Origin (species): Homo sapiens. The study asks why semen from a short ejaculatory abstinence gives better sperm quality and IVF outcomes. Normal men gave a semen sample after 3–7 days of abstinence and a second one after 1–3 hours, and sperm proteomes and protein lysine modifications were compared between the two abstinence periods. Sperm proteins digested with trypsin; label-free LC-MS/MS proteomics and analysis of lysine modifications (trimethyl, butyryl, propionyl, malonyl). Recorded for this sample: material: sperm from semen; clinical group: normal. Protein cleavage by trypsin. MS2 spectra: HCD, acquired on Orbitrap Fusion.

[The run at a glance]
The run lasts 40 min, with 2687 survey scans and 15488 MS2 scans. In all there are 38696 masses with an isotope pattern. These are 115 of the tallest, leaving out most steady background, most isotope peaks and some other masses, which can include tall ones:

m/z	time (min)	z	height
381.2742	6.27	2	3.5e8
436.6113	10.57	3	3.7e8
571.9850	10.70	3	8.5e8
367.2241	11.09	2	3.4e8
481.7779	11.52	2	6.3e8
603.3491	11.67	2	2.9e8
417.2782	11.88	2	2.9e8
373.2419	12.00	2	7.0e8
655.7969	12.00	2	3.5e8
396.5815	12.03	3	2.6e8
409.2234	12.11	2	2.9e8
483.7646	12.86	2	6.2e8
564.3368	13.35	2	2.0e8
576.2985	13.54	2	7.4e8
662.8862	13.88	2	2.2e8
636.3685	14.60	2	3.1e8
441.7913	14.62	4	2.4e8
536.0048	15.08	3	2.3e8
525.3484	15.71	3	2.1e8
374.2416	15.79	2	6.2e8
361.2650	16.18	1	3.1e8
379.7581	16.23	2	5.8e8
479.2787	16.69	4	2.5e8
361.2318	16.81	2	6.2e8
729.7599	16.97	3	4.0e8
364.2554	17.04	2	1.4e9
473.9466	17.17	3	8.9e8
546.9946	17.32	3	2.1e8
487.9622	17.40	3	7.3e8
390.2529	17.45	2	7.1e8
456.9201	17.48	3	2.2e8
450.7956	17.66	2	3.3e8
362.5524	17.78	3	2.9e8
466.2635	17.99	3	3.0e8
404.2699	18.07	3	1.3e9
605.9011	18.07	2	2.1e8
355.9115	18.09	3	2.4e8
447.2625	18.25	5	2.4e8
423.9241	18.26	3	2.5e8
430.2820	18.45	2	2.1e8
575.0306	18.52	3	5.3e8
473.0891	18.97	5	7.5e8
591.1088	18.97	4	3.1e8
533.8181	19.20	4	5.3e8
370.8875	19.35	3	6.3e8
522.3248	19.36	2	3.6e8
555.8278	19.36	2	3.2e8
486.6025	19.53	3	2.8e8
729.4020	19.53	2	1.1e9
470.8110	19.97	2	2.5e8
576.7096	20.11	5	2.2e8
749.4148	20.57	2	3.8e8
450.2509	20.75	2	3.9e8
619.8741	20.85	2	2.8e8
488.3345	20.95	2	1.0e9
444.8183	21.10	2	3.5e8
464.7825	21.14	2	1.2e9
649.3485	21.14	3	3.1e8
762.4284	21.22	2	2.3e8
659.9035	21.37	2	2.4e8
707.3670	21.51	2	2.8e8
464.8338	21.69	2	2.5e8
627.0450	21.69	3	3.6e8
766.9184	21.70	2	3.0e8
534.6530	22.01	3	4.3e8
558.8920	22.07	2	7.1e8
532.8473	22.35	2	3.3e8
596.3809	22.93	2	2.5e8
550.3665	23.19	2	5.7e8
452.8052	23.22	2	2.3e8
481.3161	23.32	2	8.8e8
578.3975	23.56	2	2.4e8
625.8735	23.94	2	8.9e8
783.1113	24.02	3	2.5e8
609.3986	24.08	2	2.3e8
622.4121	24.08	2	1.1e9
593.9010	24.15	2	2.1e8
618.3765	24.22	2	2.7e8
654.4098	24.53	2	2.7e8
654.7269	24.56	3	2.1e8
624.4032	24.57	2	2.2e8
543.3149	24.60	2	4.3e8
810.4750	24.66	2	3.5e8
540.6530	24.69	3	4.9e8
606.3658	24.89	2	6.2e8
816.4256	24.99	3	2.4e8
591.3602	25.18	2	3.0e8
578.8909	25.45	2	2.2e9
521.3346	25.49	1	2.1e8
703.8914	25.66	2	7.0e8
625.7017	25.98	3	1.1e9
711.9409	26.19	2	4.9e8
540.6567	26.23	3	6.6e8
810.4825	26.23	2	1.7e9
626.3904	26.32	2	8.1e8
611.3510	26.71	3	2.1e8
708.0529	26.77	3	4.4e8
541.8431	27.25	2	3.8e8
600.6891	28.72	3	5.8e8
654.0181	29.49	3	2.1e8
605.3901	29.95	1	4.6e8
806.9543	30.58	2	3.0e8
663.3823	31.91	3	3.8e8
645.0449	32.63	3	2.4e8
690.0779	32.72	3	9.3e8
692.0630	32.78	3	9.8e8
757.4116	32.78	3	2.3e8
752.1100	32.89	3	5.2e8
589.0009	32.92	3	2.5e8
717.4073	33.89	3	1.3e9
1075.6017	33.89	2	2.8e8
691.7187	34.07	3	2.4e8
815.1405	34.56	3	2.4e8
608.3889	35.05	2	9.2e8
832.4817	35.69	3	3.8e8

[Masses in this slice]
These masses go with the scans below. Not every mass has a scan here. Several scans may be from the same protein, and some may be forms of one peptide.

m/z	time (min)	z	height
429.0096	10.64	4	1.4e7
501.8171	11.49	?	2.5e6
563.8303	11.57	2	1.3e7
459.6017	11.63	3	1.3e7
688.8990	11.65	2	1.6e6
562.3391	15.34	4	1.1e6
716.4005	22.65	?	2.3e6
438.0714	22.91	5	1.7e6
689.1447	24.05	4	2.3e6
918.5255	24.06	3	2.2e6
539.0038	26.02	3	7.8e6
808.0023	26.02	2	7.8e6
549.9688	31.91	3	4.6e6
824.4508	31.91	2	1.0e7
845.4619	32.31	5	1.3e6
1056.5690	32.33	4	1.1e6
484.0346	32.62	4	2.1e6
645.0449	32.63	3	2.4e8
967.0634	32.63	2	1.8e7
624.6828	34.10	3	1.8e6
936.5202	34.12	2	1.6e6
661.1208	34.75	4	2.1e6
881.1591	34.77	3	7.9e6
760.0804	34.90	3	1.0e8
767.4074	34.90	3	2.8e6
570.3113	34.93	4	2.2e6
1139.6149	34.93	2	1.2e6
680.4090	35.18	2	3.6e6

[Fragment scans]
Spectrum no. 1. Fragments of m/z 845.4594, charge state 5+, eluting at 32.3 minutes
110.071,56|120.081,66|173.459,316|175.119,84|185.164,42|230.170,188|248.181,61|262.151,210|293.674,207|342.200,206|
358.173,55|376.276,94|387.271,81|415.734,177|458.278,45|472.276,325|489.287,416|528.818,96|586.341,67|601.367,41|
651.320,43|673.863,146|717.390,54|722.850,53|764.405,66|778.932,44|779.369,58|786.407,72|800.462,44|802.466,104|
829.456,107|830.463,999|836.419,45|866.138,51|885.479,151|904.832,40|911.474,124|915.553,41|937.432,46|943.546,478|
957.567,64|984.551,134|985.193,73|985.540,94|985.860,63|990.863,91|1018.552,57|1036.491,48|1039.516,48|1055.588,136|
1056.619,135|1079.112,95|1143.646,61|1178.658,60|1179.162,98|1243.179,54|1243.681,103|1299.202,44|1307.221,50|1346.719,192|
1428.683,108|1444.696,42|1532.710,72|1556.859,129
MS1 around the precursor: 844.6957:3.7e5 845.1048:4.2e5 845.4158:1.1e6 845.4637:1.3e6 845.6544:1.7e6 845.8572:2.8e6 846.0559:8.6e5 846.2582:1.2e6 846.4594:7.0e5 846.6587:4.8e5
Explained peaks: y1 +R = 175.119, y3 +VL = 387.271, y6 +QSD = 717.390, y13 = 1444.696, y13++ = 722.850, b3 +(+229.16)-TSA = 489.287, b4 +P = 586.341, b6 +PF = 830.463, b7 +I = 943.546, y7-H3PO4 = 786.407, y8-H3PO4 = 885.479, y9-H3PO4 = 984.551, y10-H3PO4 = 1055.588, y13-H3PO4 = 1346.719, y13-H3PO4++ = 673.863, y15-H3PO4 = 1556.859, y15-H3PO4++ = 778.932, y16-H3PO4++ = 957.567, y18-H3PO4++ = 1079.112, y20-H3PO4++ = 1178.658, y21-H3PO4++ = 1243.179, y22-H3PO4++ = 1307.221, a6 = 802.466, a7 = 915.553, internal VGSN = 358.173, internal GWK(+229.16) = 601.367, H immonium = 110.071, F immonium = 120.081, cleaved tag = 230.170, y20-H3PO4++ isotope = 1179.162, y21-H3PO4++ isotope = 1243.681
Peptide call: (+229.16)-TSAPPFILVGSNVQEAQGWK(+229.16)PLPGHAVVS(+79.97)QSDVLR
Confidence: 95%
From: Isoform 3 of Calcium-binding tyrosine phosphorylation-regulated protein (CABYR, O75952-3)

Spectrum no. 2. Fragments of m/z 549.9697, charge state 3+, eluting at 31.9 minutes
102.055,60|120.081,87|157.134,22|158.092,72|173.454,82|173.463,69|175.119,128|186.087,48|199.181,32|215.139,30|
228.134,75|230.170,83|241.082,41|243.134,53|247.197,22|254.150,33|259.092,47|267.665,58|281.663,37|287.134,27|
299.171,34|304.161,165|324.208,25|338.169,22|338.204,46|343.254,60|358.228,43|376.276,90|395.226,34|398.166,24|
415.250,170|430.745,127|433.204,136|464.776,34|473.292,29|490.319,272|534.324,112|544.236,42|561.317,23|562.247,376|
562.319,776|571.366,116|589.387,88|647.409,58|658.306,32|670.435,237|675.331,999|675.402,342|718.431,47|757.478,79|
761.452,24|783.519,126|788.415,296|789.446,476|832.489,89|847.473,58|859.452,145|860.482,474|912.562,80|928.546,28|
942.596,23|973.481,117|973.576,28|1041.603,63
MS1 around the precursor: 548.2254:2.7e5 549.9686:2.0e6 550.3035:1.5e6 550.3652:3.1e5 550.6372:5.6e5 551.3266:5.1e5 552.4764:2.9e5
Explained peaks: y1 +R = 175.119, y2 +E = 304.161, y3 +E = 433.204, y4 +E = 562.247, y5 +I = 675.331, y5++ = 338.169, y6 +I = 788.415, y7 +A = 859.452, b1 +(+229.16)-Q = 358.228, b2 +G = 415.250, b3 +F = 562.319, b4 +I = 675.402, b5 +N = 789.446, b6 +A = 860.482, b7 +I = 973.576, y1-NH3 = 158.092, y2-NH3 = 287.134, y4-H2O = 544.236, y5-NH3 = 658.306, a3 = 534.324, a4 = 647.409, a5 = 761.452, a6 = 832.489, internal NA = 186.087, internal IE-CO = 215.139, internal IN = 228.134, internal EE-H2O = 241.082, internal IE = 243.134, internal EE = 259.092, internal INA = 299.171, E immonium = 102.055, F immonium = 120.081, cleaved tag = 230.170
Peptide call: (+229.16)-QGFINAIIEEER
Confidence: 99%
From: Meiosis-specific nuclear structural protein 1 (MNS1, Q8NEH6)

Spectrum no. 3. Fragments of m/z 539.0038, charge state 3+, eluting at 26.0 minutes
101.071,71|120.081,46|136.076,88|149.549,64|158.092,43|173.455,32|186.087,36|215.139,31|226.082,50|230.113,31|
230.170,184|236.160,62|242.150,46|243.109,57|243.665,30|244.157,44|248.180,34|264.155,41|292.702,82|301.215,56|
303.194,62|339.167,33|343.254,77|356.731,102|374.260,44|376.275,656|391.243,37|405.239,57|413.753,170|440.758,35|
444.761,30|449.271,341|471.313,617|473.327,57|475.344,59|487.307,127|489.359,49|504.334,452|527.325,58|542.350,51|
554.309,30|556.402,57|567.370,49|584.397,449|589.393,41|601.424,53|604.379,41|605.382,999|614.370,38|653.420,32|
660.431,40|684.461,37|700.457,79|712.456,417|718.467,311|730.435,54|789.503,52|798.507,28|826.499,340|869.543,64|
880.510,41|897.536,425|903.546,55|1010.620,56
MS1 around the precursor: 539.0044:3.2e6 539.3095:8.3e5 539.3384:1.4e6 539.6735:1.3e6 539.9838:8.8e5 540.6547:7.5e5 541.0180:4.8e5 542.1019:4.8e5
Explained peaks: y1 +K(+229.16) = 376.275, y2 +Q = 504.334, y3 +T = 605.382, y3++ = 303.194, y4 +L = 718.467, y5 +A = 789.503, y6 +N = 903.546, b1 +(+229.16)-L = 343.254, b2 +Q = 471.313, b3 +L = 584.397, b4 +Q = 712.456, b5 +N = 826.499, b6 +A = 897.536, b7 +L = 1010.620, y2-NH3 = 487.307, y2-NH3++ = 244.157, y4-H2O = 700.457, b3-NH3 = 567.370, b6-NH3 = 880.510, a3 = 556.402, a4 = 684.461, a5 = 798.507, a6 = 869.543, internal NA-CO = 158.092, internal NA = 186.087, internal LT = 215.139, internal TQ = 230.113, internal QL = 242.150, internal QN = 243.109, Q immonium = 101.071, cleaved tag = 230.170
Peptide call: (+229.16)-LQLQNALTQK(+229.16)
Confidence: 99%
From: Meiosis-specific nuclear structural protein 1 (MNS1, Q8NEH6)

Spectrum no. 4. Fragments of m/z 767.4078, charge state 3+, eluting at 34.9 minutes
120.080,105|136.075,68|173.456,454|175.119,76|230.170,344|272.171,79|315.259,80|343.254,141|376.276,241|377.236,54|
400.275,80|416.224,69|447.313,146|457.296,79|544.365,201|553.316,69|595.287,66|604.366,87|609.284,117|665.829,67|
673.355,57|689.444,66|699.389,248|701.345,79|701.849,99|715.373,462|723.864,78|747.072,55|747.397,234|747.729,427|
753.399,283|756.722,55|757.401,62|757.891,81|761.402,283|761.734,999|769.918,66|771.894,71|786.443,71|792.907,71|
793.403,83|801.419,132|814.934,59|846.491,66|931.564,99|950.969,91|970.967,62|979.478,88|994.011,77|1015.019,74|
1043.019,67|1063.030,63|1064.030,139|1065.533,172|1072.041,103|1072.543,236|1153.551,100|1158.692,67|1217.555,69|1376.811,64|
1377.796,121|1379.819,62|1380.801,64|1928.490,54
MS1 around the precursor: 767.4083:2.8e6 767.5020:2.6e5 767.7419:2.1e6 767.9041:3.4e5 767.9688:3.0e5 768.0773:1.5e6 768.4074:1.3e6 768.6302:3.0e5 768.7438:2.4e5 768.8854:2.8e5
Explained peaks: no ion series assigned
Peptide call: no reliable match

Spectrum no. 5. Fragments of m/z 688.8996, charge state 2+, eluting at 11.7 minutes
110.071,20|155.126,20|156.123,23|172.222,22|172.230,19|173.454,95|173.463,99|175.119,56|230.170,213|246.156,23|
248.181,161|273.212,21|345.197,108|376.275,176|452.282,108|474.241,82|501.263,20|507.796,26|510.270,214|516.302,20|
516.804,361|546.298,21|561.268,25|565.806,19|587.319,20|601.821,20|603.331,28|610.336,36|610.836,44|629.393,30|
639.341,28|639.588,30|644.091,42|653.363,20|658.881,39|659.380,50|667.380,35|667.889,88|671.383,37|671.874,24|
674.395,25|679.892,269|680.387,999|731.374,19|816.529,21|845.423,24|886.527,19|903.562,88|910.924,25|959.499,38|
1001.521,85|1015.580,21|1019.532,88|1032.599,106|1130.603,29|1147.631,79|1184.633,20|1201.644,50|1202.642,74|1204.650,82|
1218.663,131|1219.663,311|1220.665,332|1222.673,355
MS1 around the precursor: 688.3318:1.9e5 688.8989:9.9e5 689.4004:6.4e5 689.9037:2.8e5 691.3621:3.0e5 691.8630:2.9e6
Explained peaks: y1 +K(+229.16) = 376.275, y5 = 816.529, y6 +S = 903.562, y6++ = 452.282, y7 +E = 1032.599, y7++ = 516.804, b1 +(+229.16)-D = 345.197, b2 +E = 474.241, b3 +S = 561.268, b5 +GL = 731.374, b6 +N = 845.423, b7 +R = 1001.521, b7++ = 501.263, y3-NH3 = 629.393, y6-NH3 = 886.527, y7-NH3 = 1015.580, y7-H2O++ = 507.796, precursor-H2O++ = 679.892, precursor-NH3++ = 680.387, cleaved tag = 230.170
Peptide call: (+229.16)-DESGLNRK(+229.16)
Confidence: 98%
From: Isoform 7 of Septin-4 (SEPTIN4, O43236-7) (or a close relative)

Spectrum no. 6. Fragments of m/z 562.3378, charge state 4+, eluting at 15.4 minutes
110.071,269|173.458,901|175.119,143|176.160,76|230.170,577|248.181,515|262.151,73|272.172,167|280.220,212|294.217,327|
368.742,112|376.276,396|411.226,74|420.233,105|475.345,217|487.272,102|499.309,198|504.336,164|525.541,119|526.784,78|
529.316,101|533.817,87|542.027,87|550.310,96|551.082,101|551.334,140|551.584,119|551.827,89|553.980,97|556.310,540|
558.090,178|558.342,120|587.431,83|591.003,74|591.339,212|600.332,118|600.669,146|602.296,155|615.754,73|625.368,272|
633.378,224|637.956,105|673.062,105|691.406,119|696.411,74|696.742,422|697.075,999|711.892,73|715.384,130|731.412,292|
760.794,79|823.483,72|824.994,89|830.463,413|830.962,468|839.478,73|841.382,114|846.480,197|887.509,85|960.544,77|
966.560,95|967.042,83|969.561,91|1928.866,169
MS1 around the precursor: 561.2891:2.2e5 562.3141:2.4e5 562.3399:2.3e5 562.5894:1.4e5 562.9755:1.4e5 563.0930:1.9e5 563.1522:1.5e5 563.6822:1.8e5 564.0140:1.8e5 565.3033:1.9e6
Explained peaks: y1 +K(+229.16) = 376.276, y2 +V = 475.345, y7++ = 625.368, y9++ +PD = 731.412, y11++ +PT = 830.463, y11+++ = 553.980, b1 +(+229.16)-K(+229.16) = 587.431, b1++ = 294.217, b5++ = 499.309, b8+++ +K(+229.16)C(+57.02)A = 529.316, b10+++ +AD = 591.339, precursor-NH3++++ = 558.090, cleaved tag = 230.170, precursor-NH3++++ isotope = 558.342, y11++ isotope = 830.962
Peptide call: (+229.16)-K(+229.16)PTPDK(+229.16)C(+57.02)AADVK(+229.16)
Confidence: 95%
From: Pyridoxal phosphate homeostasis protein (PLPBP, O94903)

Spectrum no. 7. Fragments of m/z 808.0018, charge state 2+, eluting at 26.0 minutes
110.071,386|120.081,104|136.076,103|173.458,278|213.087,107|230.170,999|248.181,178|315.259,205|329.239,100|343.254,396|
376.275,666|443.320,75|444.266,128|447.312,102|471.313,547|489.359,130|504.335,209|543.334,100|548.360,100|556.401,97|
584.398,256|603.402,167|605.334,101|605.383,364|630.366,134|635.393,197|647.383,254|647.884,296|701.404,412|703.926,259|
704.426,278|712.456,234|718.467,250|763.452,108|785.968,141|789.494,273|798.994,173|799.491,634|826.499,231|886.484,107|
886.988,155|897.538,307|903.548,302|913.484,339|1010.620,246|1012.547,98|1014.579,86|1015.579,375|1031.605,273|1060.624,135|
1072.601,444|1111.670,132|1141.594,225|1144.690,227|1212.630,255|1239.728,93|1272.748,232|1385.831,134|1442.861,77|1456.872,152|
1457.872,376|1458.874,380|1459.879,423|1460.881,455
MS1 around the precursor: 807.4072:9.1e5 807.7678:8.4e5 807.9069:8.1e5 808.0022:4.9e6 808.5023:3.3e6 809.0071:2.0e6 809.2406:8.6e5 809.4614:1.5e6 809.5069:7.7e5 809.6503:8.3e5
Same neutral mass as scan 3, at another charge and at about the same time. Recurring here: that scan's b5, b6, b7, y1, y2, y3, y4 and y6.
Explained peaks: y1 +K(+229.16) = 376.275, y2 +Q = 504.335, y3 +T = 605.383, y4 +L = 718.467, y6 +NA = 903.548, y7 +Q = 1031.605, y8 +L = 1144.690, y9 +Q = 1272.748, b1 +(+229.16)-L = 343.254, b2 +Q = 471.313, b3 +L = 584.398, b4 +Q = 712.456, b5 +N = 826.499, b6 +A = 897.538, b7 +L = 1010.620, b8 +T = 1111.670, b9 +Q = 1239.728, y7-NH3 = 1014.579, a1 = 315.259, a2 = 443.320, a3 = 556.401, precursor-H2O++ = 798.994, precursor-NH3++ = 799.491, cleaved tag = 230.170
Peptide call: (+229.16)-LQLQNALTQK(+229.16)
Confidence: 99%
From: Meiosis-specific nuclear structural protein 1 (MNS1, Q8NEH6)

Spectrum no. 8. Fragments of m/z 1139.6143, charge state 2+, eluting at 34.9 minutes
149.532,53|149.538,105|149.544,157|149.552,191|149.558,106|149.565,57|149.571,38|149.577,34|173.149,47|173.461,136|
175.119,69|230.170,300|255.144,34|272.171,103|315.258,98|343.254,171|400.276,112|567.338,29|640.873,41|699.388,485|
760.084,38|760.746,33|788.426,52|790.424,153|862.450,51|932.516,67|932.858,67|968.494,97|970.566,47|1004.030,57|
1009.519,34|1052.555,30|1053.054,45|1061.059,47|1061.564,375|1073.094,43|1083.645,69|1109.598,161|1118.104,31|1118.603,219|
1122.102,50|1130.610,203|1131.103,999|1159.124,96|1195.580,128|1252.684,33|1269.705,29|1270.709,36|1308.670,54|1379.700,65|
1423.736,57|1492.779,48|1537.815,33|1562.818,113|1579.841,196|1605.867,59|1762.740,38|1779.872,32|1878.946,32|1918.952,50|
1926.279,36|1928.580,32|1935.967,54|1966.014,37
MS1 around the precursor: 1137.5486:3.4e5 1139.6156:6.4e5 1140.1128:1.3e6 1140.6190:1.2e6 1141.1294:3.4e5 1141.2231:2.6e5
Explained peaks: y1 +R = 175.119, y2 +P = 272.171, y8 = 970.566, y9 +I = 1083.645, y11 +GE = 1269.705, y13 +YF = 1579.841, y13++ = 790.424, y16 +PSD = 1878.946, y17 +G = 1935.967, y17++ = 968.494, b1 +(+229.16)-L = 343.254, b2 +G = 400.276, b5 +PSD = 699.388, b6 +Y = 862.450, b7 +F = 1009.519, b9 +GE = 1195.580, b10 +I = 1308.670, b11 +A = 1379.700, b12 +L = 1492.779, b13 +L = 1605.867, b16++ +MNR = 1004.030, b17++ +P = 1052.555, y2-NH3 = 255.144, y11-NH3 = 1252.684, y13-NH3 = 1562.818, y17-NH3 = 1918.952, a1 = 315.258, precursor-H2O++ = 1130.610, precursor-NH3++ = 1131.103, cleaved tag = 230.170, b17++ isotope = 1053.054, y11 isotope = 1270.709
Peptide call: (+229.16)-LGPSDYFGEIALLMNRPR
Confidence: 99%
From: cAMP-dependent protein kinase type I-alpha regulatory subunit (PRKAR1A, P10644)

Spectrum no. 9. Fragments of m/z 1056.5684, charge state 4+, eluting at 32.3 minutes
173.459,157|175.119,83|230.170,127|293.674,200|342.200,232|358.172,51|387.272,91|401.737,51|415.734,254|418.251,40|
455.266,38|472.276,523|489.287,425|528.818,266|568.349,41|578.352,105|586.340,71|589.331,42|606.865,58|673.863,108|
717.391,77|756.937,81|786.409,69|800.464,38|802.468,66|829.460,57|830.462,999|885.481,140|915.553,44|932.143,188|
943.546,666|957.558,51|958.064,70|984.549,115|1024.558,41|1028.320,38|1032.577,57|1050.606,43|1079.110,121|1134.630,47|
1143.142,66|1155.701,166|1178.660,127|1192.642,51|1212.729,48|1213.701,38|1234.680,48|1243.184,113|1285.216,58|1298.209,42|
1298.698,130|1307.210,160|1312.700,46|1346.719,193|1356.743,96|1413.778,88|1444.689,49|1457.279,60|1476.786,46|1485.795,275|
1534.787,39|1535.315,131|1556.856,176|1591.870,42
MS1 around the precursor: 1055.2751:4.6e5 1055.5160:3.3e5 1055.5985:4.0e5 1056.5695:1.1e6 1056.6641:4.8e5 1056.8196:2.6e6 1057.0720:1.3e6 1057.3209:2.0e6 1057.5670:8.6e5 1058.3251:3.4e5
Same neutral mass as scan 1, at another charge and at about the same time. The peaks in common include scan 1's b3, b4, b6, b7, y1, y3, y6 and y13.
Explained peaks: y1 +R = 175.119, y3 +VL = 387.272, y5 +SD = 589.331, y6 +Q = 717.391, y13 = 1444.689, y26++ = 1534.787, b2 +(+229.16)-TS = 418.251, b3 +A = 489.287, b4 +P = 586.340, b6 +PF = 830.462, b7 +I = 943.546, b9 +LV = 1155.701, b10 +G = 1212.729, b20++ = 1285.216, b33+++ = 1312.700, y7-H3PO4 = 786.409, y8-H3PO4 = 885.481, y9-H3PO4 = 984.549, y11-H3PO4 = 1192.642, y13-H3PO4 = 1346.719, y13-H3PO4++ = 673.863, y15-H3PO4 = 1556.856, y16-H3PO4++ = 957.558, y17-H3PO4++ = 1050.606, y18-H3PO4++ = 1079.110, y19-H3PO4++ = 1143.142, y20-H3PO4++ = 1178.660, y21-H3PO4++ = 1243.184, y22-H3PO4++ = 1307.210, y23-H3PO4++ = 1356.743, y25-H3PO4++ = 1457.279, y26-H3PO4++ = 1485.795, y27-H3PO4++ = 1535.315, y28-H3PO4++ = 1591.870, a6 = 802.468, a7 = 915.553, internal VGSN = 358.172, internal PPFI = 455.266, internal PPFIL = 568.349, cleaved tag = 230.170, y16-H3PO4++ isotope = 958.064
Peptide call: (+229.16)-TSAPPFILVGSNVQEAQGWK(+229.16)PLPGHAVVS(+79.97)QSDVLR
Confidence: 98%
From: Isoform 3 of Calcium-binding tyrosine phosphorylation-regulated protein (CABYR, O75952-3)

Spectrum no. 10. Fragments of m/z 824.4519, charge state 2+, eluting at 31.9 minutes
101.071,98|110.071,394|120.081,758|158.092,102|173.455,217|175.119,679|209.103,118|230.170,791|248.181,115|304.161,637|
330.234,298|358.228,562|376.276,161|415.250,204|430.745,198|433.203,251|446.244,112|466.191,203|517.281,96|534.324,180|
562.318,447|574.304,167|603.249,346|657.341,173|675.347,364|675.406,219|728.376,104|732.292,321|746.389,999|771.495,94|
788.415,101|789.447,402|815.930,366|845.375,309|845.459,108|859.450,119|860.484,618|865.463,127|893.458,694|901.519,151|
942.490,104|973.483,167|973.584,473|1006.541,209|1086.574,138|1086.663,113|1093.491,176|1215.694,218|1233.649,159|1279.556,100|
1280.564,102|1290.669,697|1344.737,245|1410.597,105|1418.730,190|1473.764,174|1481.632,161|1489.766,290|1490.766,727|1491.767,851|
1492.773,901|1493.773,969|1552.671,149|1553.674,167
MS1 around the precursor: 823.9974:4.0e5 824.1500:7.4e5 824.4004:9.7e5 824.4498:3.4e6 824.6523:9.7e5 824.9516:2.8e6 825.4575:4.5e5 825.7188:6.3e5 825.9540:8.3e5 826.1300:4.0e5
Same neutral mass as scan 2, at another charge and at about the same time. The peaks in common include scan 2's b4, b5, b6, y1, y2, y3, y6 and y7.
Explained peaks: y1 +R = 175.119, y2 +E = 304.161, y3 +E = 433.203, y6 +IIE = 788.415, y7 +A = 859.450, y9 +IN = 1086.574, y10 +F = 1233.649, y11 +G = 1290.669, b1 +(+229.16)-Q = 358.228, b2 +G = 415.250, b3 +F = 562.318, b4 +I = 675.406, b5 +N = 789.447, b6 +A = 860.484, b9 +IIE = 1215.694, b10 +E = 1344.737, b11 +E = 1473.764, y1-NH3 = 158.092, a1 = 330.234, a3 = 534.324, precursor-NH3++ = 815.930, Q immonium = 101.071, F immonium = 120.081, cleaved tag = 230.170
Peptide call: (+229.16)-QGFINAIIEEER
Confidence: 99%
From: Meiosis-specific nuclear structural protein 1 (MNS1, Q8NEH6)

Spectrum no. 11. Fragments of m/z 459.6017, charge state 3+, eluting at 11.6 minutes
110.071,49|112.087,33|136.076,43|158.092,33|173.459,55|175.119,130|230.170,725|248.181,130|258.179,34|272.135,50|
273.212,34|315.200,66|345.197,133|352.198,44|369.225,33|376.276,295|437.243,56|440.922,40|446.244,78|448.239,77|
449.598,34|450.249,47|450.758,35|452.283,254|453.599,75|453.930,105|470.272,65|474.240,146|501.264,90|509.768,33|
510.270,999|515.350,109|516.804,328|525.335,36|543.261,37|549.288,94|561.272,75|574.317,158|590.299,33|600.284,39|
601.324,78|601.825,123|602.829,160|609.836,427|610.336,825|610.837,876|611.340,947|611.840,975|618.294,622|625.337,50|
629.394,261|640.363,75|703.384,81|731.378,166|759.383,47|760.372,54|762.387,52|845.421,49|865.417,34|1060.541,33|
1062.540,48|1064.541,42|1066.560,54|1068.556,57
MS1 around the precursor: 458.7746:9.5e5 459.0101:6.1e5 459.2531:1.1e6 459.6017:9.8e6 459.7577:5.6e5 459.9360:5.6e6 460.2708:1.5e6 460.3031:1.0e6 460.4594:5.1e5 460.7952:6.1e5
The same neutral mass as scan 5, in a different charge state and at about the same time. The peaks in common include that scan's b2, b3, b5, b6, b7++, y1, y6++ and y7++.
Explained peaks: y1 +K(+229.16) = 376.276, y6++ = 452.283, y7++ +E = 516.804, b1 +(+229.16)-D = 345.197, b2 +E = 474.240, b3 +S = 561.272, b4 +G = 618.294, b5 +L = 731.378, b6 +N = 845.421, b7++ +R = 501.264, y2-NH3 = 515.350, y2-NH3++ = 258.179, y3-NH3 = 629.394, y3-NH3++ = 315.200, b3-H2O = 543.261, b4-H2O = 600.284, a2 = 446.244, a4 = 590.299, a5 = 703.384, precursor-H2O+++ = 453.599, precursor-NH3+++ = 453.930, R-NH3 immonium = 112.087, cleaved tag = 230.170
Peptide call: (+229.16)-DESGLNRK(+229.16)
Confidence: 99%
From: Isoform 7 of Septin-4 (SEPTIN4, O43236-7) (or a close relative)

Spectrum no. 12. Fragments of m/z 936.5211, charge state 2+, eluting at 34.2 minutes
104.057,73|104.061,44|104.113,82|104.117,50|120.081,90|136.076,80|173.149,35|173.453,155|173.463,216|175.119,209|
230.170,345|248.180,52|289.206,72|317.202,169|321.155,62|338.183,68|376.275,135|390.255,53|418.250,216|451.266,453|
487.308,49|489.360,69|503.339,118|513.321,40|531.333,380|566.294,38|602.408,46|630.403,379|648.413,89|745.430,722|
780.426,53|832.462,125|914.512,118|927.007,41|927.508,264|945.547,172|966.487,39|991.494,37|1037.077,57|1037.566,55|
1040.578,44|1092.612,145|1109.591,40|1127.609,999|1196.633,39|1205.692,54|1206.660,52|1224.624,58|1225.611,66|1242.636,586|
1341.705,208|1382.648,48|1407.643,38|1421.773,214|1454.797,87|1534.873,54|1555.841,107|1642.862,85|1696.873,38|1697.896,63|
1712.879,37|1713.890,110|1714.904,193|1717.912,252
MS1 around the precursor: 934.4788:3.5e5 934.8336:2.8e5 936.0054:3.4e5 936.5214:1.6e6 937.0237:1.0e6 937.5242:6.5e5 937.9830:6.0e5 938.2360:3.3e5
Explained peaks: y1 +R = 175.119, y2 +Y = 338.183, y3 +L = 451.266, y4 +D = 566.294, y6 +LT = 780.426, y8 +LF = 1040.578, y9 +S = 1127.609, y10 +N(+0.98) = 1242.636, y11 +V = 1341.705, y12 +L = 1454.797, y13 +T = 1555.841, b1 +(+229.16)-S = 317.202, b2 +T = 418.250, b3 +L = 531.333, b4 +V = 630.403, b5 +N(+0.98) = 745.430, b6 +S = 832.462, b7 +L = 945.547, b8 +F = 1092.612, b9 +L = 1205.692, b11 +TD = 1421.773, y2-NH3 = 321.155, y9-H2O = 1109.591, y10-H2O = 1224.624, y10-NH3 = 1225.611, b3-H2O = 513.321, a1 = 289.206, a2 = 390.255, a3 = 503.339, a4 = 602.408, F immonium = 120.081, Y immonium = 136.076, cleaved tag = 230.170
Peptide call: (+229.16)-STLVN(+0.98)SLFLTDLYR
Confidence: 99%
From: Isoform 7 of Septin-4 (SEPTIN4, O43236-7) (or a close relative)

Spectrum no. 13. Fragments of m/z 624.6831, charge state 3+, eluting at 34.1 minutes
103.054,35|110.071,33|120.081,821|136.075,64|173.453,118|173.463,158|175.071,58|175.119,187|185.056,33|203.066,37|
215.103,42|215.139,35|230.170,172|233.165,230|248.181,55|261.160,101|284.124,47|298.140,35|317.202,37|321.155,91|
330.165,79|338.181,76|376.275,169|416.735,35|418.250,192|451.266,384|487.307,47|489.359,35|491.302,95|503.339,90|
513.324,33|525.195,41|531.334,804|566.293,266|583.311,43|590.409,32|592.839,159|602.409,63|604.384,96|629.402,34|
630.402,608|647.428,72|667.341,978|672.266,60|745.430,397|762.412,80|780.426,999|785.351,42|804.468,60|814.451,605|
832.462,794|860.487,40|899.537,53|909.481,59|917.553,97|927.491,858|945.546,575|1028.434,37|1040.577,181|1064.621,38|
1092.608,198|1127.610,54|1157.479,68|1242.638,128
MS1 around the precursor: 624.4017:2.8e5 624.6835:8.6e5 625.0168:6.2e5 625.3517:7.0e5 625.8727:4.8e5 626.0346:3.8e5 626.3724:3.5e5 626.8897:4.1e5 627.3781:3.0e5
Same neutral mass as scan 12, at another charge and at about the same time. Recurring here: scan 12's y1, y2, y3, y4, y6, y8, y9 and y10.
Explained peaks: y1 +R = 175.119, y2 +Y = 338.181, y3 +L = 451.266, y4 +D = 566.293, y5 +T = 667.341, y6 +L = 780.426, y7 +F = 927.491, y8 +L = 1040.577, y9 +S = 1127.610, y10 +N(+0.98) = 1242.638, b1 +(+229.16)-S = 317.202, b2 +T = 418.250, b3 +L = 531.334, b4 +V = 630.402, b5 +N(+0.98) = 745.430, b6 +S = 832.462, b7 +L = 945.546, b8 +F = 1092.608, y2-NH3 = 321.155, y6-H2O = 762.412, y7-H2O = 909.481, b3-H2O = 513.324, b6-H2O = 814.451, a3 = 503.339, a4 = 602.409, a6 = 804.468, a7 = 917.553, a8 = 1064.621, internal N(+0.98)S-CO = 175.071, internal N(+0.98)S-H2O = 185.056, internal N(+0.98)S = 203.066, internal VN(+0.98) = 215.103, internal TL = 215.139, internal LF-CO = 233.165, internal LF = 261.160, internal LTD = 330.165, F immonium = 120.081, Y immonium = 136.075, cleaved tag = 230.170
Peptide call: (+229.16)-STLVN(+0.98)SLFLTDLYR
Confidence: 99%
From: Isoform 7 of Septin-4 (SEPTIN4, O43236-7) (or a close relative)

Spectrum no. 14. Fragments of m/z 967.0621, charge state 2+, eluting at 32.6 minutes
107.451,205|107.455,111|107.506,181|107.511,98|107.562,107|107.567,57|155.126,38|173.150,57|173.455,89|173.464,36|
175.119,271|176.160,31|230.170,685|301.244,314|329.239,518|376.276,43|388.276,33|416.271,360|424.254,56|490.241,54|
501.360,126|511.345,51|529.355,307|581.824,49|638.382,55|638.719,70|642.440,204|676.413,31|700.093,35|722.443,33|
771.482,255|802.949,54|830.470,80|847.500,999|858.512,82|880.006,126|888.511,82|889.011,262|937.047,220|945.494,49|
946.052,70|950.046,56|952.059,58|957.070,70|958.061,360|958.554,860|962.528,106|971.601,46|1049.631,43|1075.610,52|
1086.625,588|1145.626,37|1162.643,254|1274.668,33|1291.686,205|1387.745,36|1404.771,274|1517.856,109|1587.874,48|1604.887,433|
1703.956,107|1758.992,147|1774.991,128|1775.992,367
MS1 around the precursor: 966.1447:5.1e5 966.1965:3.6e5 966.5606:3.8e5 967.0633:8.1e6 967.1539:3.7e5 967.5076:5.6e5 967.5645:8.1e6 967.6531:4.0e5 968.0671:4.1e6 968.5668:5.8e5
Explained peaks: y1 +R = 175.119, y3 +WE = 490.241, y4 +K(+229.16) = 847.500, y5 +D = 962.528, y6 +L = 1075.610, y7 +S = 1162.643, y7++ = 581.824, y8 +E = 1291.686, y9 +L = 1404.771, y10 +I = 1517.856, y11 +S = 1604.887, y11++ = 802.949, b1 +(+229.16)-V = 329.239, b2 +S = 416.271, b3 +I = 529.355, b4 +L = 642.440, b5 +E = 771.482, b6 +S = 858.512, b7 +L = 971.601, b8 +D = 1086.625, b9++ +K(+229.16) = 722.443, b11 +WE = 1758.992, b11++ = 880.006, y4-NH3 = 830.470, y5-NH3 = 945.494, y7-NH3 = 1145.626, y8-NH3 = 1274.668, y9-NH3 = 1387.745, b3-H2O = 511.345, a1 = 301.244, a2 = 388.276, a3 = 501.360, precursor-H2O++ = 958.061, precursor-NH3++ = 958.554, cleaved tag = 230.170
Peptide call: (+229.16)-VSILESLDK(+229.16)WER
Confidence: 99%
From: cAMP-dependent protein kinase type I-alpha regulatory subunit (PRKAR1A, P10644)

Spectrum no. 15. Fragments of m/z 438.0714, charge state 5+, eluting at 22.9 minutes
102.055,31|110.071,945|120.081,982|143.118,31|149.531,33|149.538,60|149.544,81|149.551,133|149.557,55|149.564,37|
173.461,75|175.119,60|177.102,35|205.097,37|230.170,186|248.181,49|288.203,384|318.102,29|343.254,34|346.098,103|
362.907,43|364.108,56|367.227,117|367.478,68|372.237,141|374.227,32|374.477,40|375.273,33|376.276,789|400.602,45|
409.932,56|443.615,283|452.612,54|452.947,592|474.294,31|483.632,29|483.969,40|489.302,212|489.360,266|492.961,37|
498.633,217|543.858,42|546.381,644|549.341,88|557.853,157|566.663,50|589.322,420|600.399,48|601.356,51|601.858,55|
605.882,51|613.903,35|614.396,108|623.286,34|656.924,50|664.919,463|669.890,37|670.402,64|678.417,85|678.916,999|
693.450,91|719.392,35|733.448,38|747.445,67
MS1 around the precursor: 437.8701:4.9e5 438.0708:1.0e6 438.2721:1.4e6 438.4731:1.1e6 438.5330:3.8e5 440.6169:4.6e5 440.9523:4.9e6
Explained peaks: y1 +K(+229.16) = 376.276, y2 +I = 489.360, y3 +G = 546.381, y4 +F = 693.450, b5++ = 557.853, b5+++ = 372.237, b6++ +I = 614.396, b6+++ = 409.932, b7++ +E = 678.916, b7+++ = 452.947, b8++ +H = 747.445, b8+++ = 498.633, b10+++ +FG = 566.663, b5-NH3++ = 549.341, b6-NH3++ = 605.882, b7-NH3++ = 670.402, internal FG-CO = 177.102, internal FG = 205.097, E immonium = 102.055, H immonium = 110.071, F immonium = 120.081, cleaved tag = 230.170
Peptide call: (+229.16)-K(+229.16)IREEIEHFGIK(+229.16)
Confidence: 98%
From: Isoform 7 of Septin-4 (SEPTIN4, O43236-7) (or a close relative)

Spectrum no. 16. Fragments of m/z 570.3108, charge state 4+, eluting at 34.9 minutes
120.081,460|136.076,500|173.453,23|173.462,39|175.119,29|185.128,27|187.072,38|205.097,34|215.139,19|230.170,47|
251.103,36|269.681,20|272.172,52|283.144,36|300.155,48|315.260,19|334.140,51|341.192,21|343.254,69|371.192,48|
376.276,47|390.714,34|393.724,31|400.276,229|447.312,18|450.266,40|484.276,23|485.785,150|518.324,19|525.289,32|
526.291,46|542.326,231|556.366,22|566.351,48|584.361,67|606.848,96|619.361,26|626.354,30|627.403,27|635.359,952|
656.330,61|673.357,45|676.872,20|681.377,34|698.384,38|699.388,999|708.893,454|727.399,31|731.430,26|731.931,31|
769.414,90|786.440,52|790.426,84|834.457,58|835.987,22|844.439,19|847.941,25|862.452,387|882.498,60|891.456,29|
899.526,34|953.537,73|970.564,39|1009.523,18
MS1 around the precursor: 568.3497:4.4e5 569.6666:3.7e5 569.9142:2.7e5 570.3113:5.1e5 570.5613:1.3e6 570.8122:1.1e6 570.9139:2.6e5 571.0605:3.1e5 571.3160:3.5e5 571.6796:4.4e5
The same neutral mass as scan 8, at another charge and at about the same time. Shared peaks include that scan's b2, b5, b6, b7, y1, y2, y8 and y13++.
Explained peaks: y1 +R = 175.119, y2 +P = 272.172, y5 +MNR = 673.357, y6 +L = 786.440, y6++ = 393.724, y7 +L = 899.526, y7++ = 450.266, y8 +A = 970.564, y8++ = 485.785, y10++ +EI = 606.848, y11++ +G = 635.359, y12++ +F = 708.893, y13++ +Y = 790.426, y14++ +D = 847.941, y15++ +S = 891.456, b1 +(+229.16)-L = 343.254, b2 +G = 400.276, b4 +PS = 584.361, b5 +D = 699.388, b6 +Y = 862.452, b7 +F = 1009.523, y4-NH3 = 525.289, y5-NH3 = 656.330, y6-NH3 = 769.414, y7-NH3 = 882.498, y8-NH3 = 953.537, y11-H2O++ = 626.354, b4-H2O = 566.351, b5-H2O = 681.377, b6-H2O = 844.439, a1 = 315.260, a4 = 556.366, a6 = 834.457, internal IA = 185.128, internal GE = 187.072, internal FG = 205.097, internal GEI = 300.155, internal FGE = 334.140, internal GEIA = 371.192, F immonium = 120.081, Y immonium = 136.076, cleaved tag = 230.170
Peptide call: (+229.16)-LGPSDYFGEIALLMNRPR
Confidence: 99%
From: cAMP-dependent protein kinase type I-alpha regulatory subunit (PRKAR1A, P10644)

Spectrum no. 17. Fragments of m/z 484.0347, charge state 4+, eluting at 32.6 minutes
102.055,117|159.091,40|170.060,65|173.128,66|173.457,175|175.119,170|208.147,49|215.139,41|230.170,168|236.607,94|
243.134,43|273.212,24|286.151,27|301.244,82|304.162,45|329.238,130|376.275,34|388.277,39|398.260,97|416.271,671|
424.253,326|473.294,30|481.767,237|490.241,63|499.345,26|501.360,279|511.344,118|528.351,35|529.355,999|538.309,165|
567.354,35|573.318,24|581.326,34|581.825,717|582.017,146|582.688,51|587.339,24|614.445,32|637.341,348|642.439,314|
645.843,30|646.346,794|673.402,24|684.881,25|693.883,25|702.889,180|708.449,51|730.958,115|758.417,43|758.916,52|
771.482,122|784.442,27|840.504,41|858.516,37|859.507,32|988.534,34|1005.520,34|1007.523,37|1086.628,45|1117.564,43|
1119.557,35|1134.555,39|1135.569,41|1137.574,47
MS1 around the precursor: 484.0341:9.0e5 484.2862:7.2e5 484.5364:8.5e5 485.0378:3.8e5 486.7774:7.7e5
The same neutral mass as scan 14, at another charge and at about the same time. The peaks in common include scan 14's b3, b4, b5, b6, b8, y1, y3 and y7++.
Explained peaks: y1 +R = 175.119, y2 +E = 304.162, y3 +W = 490.241, y4++ +K(+229.16) = 424.253, y5++ +D = 481.767, y6++ +L = 538.309, y7++ +S = 581.825, y8++ +E = 646.346, y9++ +L = 702.889, b1 +(+229.16)-V = 329.238, b2 +S = 416.271, b3 +I = 529.355, b4 +L = 642.439, b5 +E = 771.482, b6 +S = 858.516, b8 +LD = 1086.628, y2-H2O = 286.151, y8-H2O++ = 637.341, y9-H2O++ = 693.883, b2-H2O = 398.260, b3-H2O = 511.344, b6-H2O = 840.504, a1 = 301.244, a2 = 388.277, a3 = 501.360, a4 = 614.445, internal LE-CO = 215.139, internal LE = 243.134, internal DK(+229.16) = 473.294, E immonium = 102.055, W immonium = 159.091, cleaved tag = 230.170
Peptide call: (+229.16)-VSILESLDK(+229.16)WER
Confidence: 99%
From: cAMP-dependent protein kinase type I-alpha regulatory subunit (PRKAR1A, P10644)

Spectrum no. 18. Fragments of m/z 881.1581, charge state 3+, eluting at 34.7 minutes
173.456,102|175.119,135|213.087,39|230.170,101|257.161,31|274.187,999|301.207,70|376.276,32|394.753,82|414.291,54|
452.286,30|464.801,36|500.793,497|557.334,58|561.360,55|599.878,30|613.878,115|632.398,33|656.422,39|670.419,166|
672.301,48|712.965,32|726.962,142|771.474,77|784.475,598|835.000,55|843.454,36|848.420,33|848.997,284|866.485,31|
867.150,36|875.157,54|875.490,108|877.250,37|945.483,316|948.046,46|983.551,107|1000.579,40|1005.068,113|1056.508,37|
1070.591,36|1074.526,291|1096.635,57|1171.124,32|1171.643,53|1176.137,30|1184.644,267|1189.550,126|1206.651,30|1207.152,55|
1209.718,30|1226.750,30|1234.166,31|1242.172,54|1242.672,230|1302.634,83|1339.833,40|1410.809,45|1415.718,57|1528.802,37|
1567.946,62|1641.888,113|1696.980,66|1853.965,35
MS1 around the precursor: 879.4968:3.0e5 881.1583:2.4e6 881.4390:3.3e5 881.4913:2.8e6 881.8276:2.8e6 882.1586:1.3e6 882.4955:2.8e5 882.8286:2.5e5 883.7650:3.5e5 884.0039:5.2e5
Explained peaks: y1 +R = 175.119, y2 +V = 274.187, y8 = 945.483, y9 +E = 1074.526, y10 +D = 1189.550, y11 +L = 1302.634, y12 +L = 1415.718, y13 +L = 1528.802, y14 +L = 1641.888, y16 +PD = 1853.965, y20++ = 1171.124, b1 +(+229.16)-A = 301.207, b2 +L = 414.291, b3 +F = 561.360, b4 +A = 632.398, b5++ +R = 394.753, b7 +PD = 1000.579, b7++ = 500.793, b8++ +L = 557.334, b9 +L = 1226.750, b9++ = 613.878, b10 +L = 1339.833, b10++ = 670.419, b11++ +L = 726.962, b12 +D = 1567.946, b12++ = 784.475, b13 +E = 1696.980, b13++ = 848.997, b15++ +PT = 948.046, b16++ +N = 1005.068, b17++ +M = 1070.591, b19++ +LD = 1184.644, b20++ +V = 1234.166, y2-NH3 = 257.161, y9-H2O = 1056.508, b5-NH3 = 771.474, b7-NH3 = 983.551, b8-NH3 = 1096.635, b9-NH3 = 1209.718, b19-NH3++ = 1176.137, precursor-H2O+++ = 875.157, precursor-NH3+++ = 875.490, internal PD = 213.087, internal PTNMLD = 672.301, cleaved tag = 230.170
Peptide call: (+229.16)-ALFARPDLLLLDEPTNMLDVR
Confidence: 99%
From: ATP-binding cassette sub-family F member 3 (ABCF3, Q9NUQ8)

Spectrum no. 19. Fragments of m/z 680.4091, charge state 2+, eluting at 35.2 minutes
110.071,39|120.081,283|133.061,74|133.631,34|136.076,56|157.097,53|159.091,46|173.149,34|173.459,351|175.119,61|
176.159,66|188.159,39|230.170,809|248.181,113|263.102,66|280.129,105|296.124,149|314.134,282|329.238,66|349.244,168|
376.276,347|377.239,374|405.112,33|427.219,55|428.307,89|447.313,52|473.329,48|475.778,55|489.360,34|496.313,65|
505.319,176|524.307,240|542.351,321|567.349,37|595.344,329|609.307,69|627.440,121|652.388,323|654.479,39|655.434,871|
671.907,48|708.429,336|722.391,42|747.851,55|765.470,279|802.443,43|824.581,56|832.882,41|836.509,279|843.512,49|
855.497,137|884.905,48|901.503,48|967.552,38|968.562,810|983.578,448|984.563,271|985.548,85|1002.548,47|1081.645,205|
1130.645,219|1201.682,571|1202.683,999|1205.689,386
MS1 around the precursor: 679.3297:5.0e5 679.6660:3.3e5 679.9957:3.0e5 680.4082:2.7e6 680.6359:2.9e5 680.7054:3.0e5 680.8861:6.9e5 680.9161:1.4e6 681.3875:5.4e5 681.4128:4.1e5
Explained peaks: y1 +K(+229.16) = 376.276, y2 +E = 505.319, y3 +F = 652.388, y4 +L = 765.470, y5 +A = 836.509, y6 +F = 983.578, b1 +(+229.16)-F = 377.239, b2 +F = 524.307, b3 +A = 595.344, b4 +L = 708.429, b5 +F = 855.497, a1 = 349.244, a2 = 496.313, a3 = 567.349, F immonium = 120.081, cleaved tag = 230.170
Peptide call: (+229.16)-FFALFEK(+229.16)
Confidence: 99%
From: Inositol hexakisphosphate and diphosphoinositol-pentakisphosphate kinase 1 (PPIP5K1, Q6PFW1)

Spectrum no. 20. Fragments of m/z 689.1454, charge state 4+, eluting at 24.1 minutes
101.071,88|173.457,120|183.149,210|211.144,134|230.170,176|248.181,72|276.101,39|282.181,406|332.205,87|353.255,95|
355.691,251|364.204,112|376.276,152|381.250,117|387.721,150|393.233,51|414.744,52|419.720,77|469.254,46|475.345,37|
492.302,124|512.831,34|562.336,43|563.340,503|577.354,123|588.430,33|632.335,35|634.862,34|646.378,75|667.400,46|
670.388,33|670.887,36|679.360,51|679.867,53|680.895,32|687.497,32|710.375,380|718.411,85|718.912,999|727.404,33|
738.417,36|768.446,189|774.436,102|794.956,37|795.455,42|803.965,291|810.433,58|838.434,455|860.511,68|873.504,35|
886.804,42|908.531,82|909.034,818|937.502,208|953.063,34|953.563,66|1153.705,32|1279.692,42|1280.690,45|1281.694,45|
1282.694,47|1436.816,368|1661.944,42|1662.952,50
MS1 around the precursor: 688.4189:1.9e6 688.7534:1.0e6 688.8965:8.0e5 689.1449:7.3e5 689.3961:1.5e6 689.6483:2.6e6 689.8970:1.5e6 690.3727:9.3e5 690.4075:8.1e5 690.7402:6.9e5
Explained peaks: y1 +K(+229.16) = 376.276, y3 +YQ = 667.400, y4++ +K(+229.16) = 512.831, y5 +E = 1153.705, y5++ = 577.354, y6++ +D = 634.862, y7++ +A = 670.388, y8 +P = 1436.816, y8++ = 718.912, y9++ +V = 768.446, y10++ +A = 803.965, y11++ +I = 860.511, y12++ +P = 909.034, b1 +(+229.16)-Y = 393.233, b2 +V = 492.302, b3 +A = 563.340, b4 +M(+15.99) = 710.375, b5 +Q = 838.434, b6 +V = 937.502, y10-H2O++ = 794.956, y10-NH3++ = 795.455, b4-CH4SO = 646.378, b5-CH4SO = 774.436, b6-CH4SO = 873.504, internal PI-CO = 183.149, internal PI = 211.144, internal M(+15.99)Q = 276.101, internal PIA = 282.181, internal VPIA = 381.250, Q immonium = 101.071, cleaved tag = 230.170, y7++ isotope = 670.887
Peptide call: (+229.16)-YVAM(+15.99)QVPIAVPADEK(+229.16)YQK(+229.16)
Confidence: 99%
From: Isoform 3 of Calcium-binding tyrosine phosphorylation-regulated protein (CABYR, O75952-3)

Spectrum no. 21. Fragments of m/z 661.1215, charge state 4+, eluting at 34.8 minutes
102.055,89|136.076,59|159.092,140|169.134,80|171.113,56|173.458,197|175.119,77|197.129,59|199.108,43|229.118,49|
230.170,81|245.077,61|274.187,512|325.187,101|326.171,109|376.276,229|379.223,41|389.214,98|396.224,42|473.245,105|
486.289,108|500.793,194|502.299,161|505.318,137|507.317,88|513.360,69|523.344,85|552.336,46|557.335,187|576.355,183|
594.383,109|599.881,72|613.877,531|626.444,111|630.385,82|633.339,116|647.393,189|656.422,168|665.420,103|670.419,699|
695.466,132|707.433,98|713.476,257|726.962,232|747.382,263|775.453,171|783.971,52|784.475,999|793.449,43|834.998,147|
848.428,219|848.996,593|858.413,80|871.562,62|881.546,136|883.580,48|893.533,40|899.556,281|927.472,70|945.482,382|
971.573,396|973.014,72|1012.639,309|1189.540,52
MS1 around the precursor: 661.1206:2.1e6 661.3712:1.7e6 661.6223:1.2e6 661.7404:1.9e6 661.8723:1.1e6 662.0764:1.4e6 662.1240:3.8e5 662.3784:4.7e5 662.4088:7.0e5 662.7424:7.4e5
Same neutral mass as scan 18, at another charge and at about the same time. Recurring here: that scan's b9++, b10++, b11++, b12++, b13++, y1, y2 and y8.
Explained peaks: y1 +R = 175.119, y2 +V = 274.187, y3 +D = 389.214, y4 +L = 502.299, y5 +M = 633.339, y6 +N = 747.382, y7 +T = 848.428, y8 +P = 945.482, y8++ = 473.245, b7++ = 500.793, b8++ +L = 557.335, b9++ +L = 613.877, b10++ +L = 670.419, b11++ +L = 726.962, b12++ +D = 784.475, b13++ +E = 848.996, internal PT-CO = 171.113, internal PT = 199.108, internal DL = 229.118, internal DE = 245.077, internal PDL = 326.171, internal PDLLL = 552.336, internal PDLLLL = 665.420, E immonium = 102.055, cleaved tag = 230.170
Peptide call: (+229.16)-ALFARPDLLLLDEPTNMLDVR
Confidence: 99%
From: ATP-binding cassette sub-family F member 3 (ABCF3, Q9NUQ8)

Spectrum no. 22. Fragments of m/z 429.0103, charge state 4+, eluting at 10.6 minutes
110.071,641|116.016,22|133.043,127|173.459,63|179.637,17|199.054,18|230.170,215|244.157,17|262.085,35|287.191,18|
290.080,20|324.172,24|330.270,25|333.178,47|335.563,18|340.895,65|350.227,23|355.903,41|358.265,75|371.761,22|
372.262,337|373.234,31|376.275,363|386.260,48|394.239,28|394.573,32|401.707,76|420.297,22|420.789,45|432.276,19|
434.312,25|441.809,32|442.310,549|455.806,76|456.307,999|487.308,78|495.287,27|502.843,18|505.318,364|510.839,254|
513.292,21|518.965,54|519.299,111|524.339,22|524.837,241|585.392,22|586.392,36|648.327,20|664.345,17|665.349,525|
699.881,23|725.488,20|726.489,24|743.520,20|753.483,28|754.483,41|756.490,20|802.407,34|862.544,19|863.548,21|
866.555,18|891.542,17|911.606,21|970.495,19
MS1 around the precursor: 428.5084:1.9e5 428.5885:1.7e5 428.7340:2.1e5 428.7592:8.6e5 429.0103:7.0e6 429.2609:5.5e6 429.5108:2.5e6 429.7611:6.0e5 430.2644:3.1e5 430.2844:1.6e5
Explained peaks: y1 +K(+229.16) = 376.275, y2 +E = 505.318, y3 +C(+57.02) = 665.349, y3++ = 333.178, y4 +H = 802.407, y4++ = 401.707, y6 +PA = 970.495, y6+++ = 324.172, b1 +(+229.16)-G = 287.191, b2 +V = 386.260, b3 +K(+229.16) = 743.520, b3++ = 372.262, b4++ +P = 420.789, b5 +A = 911.606, b5++ = 456.307, b6++ +H = 524.837, b6+++ = 350.227, y2-H2O = 487.308, y2-H2O++ = 244.157, y3-NH3 = 648.327, b3-NH3 = 726.489, a2 = 358.265, internal C(+57.02)E-CO = 262.085, internal C(+57.02)E = 290.080, H immonium = 110.071, C(cam) immonium = 133.043, cleaved tag = 230.170
Peptide call: (+229.16)-GVK(+229.16)PAHC(+57.02)EK(+229.16)
Confidence: 90%
From: Ketimine reductase mu-crystallin (CRYM, Q14894)

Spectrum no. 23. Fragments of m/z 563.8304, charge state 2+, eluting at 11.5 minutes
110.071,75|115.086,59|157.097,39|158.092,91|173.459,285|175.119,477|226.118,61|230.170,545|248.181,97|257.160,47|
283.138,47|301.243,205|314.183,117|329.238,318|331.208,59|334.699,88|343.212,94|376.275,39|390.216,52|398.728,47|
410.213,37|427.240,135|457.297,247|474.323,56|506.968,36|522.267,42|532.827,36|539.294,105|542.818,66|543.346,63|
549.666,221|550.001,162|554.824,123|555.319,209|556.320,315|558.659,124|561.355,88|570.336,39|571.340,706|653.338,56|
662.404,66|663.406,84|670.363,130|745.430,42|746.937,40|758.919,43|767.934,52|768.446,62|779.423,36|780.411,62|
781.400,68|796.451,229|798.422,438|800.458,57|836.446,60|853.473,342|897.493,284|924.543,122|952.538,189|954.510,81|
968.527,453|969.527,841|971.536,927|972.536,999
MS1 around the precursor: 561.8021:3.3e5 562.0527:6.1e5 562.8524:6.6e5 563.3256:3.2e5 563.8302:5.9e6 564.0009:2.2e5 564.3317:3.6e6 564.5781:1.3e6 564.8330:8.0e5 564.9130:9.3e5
Explained peaks: y1 +R = 175.119, y3 +GV = 331.208, y5 +PQ = 556.320, y6 +N = 670.363, y7 +Q = 798.422, b1 +(+229.16)-V = 329.238, b2 +Q = 457.297, b3 +N = 571.340, b5 +PQ = 796.451, b6 +G = 853.473, b7 +V = 952.538, y1-NH3 = 158.092, y2-NH3 = 257.160, y3-NH3 = 314.183, y5-NH3 = 539.294, y6-NH3 = 653.338, y7-NH3 = 781.400, b5-NH3 = 779.423, b6-NH3 = 836.446, a1 = 301.243, a3 = 543.346, a7 = 924.543, precursor-H2O++ = 554.824, precursor-NH3++ = 555.319, internal GV = 157.097, internal PQ = 226.118, internal PQG = 283.138, cleaved tag = 230.170
Peptide call: (+229.16)-VQNPQGVR
Confidence: 99%
From: Isoform 7 of Septin-4 (SEPTIN4, O43236-7) (or a close relative)

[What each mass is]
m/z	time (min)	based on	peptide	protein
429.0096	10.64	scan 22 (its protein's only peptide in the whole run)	(+229.16)-GVK(+229.16)PAHC(+57.02)EK(+229.16)	CRYM (rests on one peptide)
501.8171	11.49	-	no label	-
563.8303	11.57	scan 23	(+229.16)-VQNPQGVR	SEPTIN4 (or a close relative)
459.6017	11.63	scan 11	(+229.16)-DESGLNRK(+229.16)	SEPTIN4 (or a close relative)
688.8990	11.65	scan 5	(+229.16)-DESGLNRK(+229.16)	SEPTIN4 (or a close relative)
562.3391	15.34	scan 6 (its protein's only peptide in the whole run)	(+229.16)-K(+229.16)PTPDK(+229.16)C(+57.02)AADVK(+229.16)	PLPBP (rests on one peptide)
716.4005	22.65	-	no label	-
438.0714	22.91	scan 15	(+229.16)-K(+229.16)IREEIEHFGIK(+229.16)	SEPTIN4 (or a close relative)
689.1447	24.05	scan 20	(+229.16)-YVAM(+15.99)QVPIAVPADEK(+229.16)YQK(+229.16)	CABYR
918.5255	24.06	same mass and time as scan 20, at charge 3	(+229.16)-YVAM(+15.99)QVPIAVPADEK(+229.16)YQK(+229.16)	CABYR
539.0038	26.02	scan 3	(+229.16)-LQLQNALTQK(+229.16)	MNS1
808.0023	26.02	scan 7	(+229.16)-LQLQNALTQK(+229.16)	MNS1
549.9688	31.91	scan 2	(+229.16)-QGFINAIIEEER	MNS1
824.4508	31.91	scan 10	(+229.16)-QGFINAIIEEER	MNS1
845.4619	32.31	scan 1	(+229.16)-TSAPPFILVGSNVQEAQGWK(+229.16)PLPGHAVVS(+79.97)QSDVLR	CABYR
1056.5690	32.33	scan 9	(+229.16)-TSAPPFILVGSNVQEAQGWK(+229.16)PLPGHAVVS(+79.97)QSDVLR	CABYR
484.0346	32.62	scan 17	(+229.16)-VSILESLDK(+229.16)WER	PRKAR1A
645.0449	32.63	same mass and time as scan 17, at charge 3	(+229.16)-VSILESLDK(+229.16)WER	PRKAR1A
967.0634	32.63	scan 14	(+229.16)-VSILESLDK(+229.16)WER	PRKAR1A
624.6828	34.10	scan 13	(+229.16)-STLVN(+0.98)SLFLTDLYR	SEPTIN4 (or a close relative)
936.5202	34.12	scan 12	(+229.16)-STLVN(+0.98)SLFLTDLYR	SEPTIN4 (or a close relative)
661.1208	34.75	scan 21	(+229.16)-ALFARPDLLLLDEPTNMLDVR	ABCF3
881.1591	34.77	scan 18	(+229.16)-ALFARPDLLLLDEPTNMLDVR	ABCF3
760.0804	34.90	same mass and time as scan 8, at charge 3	(+229.16)-LGPSDYFGEIALLMNRPR	PRKAR1A
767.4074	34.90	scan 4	no label	-
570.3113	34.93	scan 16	(+229.16)-LGPSDYFGEIALLMNRPR	PRKAR1A
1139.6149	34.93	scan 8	(+229.16)-LGPSDYFGEIALLMNRPR	PRKAR1A
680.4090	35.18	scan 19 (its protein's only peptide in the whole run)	(+229.16)-FFALFEK(+229.16)	PPIP5K1 (rests on one peptide)

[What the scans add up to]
- Scans 1, 9 and 20: 2 peptides of Isoform 3 of Calcium-binding tyrosine phosphorylation-regulated protein (CABYR, O75952-3). These scans cover residues 255-307 of its 379 residues.
- Scans 2, 3, 7 and 10: 2 peptides of Meiosis-specific nuclear structural protein 1 (MNS1, Q8NEH6). These scans cover residues 296-305 and 437-448 of its 495 residues.
- Scans 5, 11, 12, 13, 15 and 23: 4 peptides of Isoform 7 of Septin-4 (SEPTIN4, O43236-7). These scans cover residues 181-188, 676-689, 757-764 and 823-834 of its 996 residues. Each could also come from a close relative.
- Scans 8, 14, 16 and 17: 2 peptides of cAMP-dependent protein kinase type I-alpha regulatory subunit (PRKAR1A, P10644). These scans cover residues 253-264 and 318-335 of its 381 residues.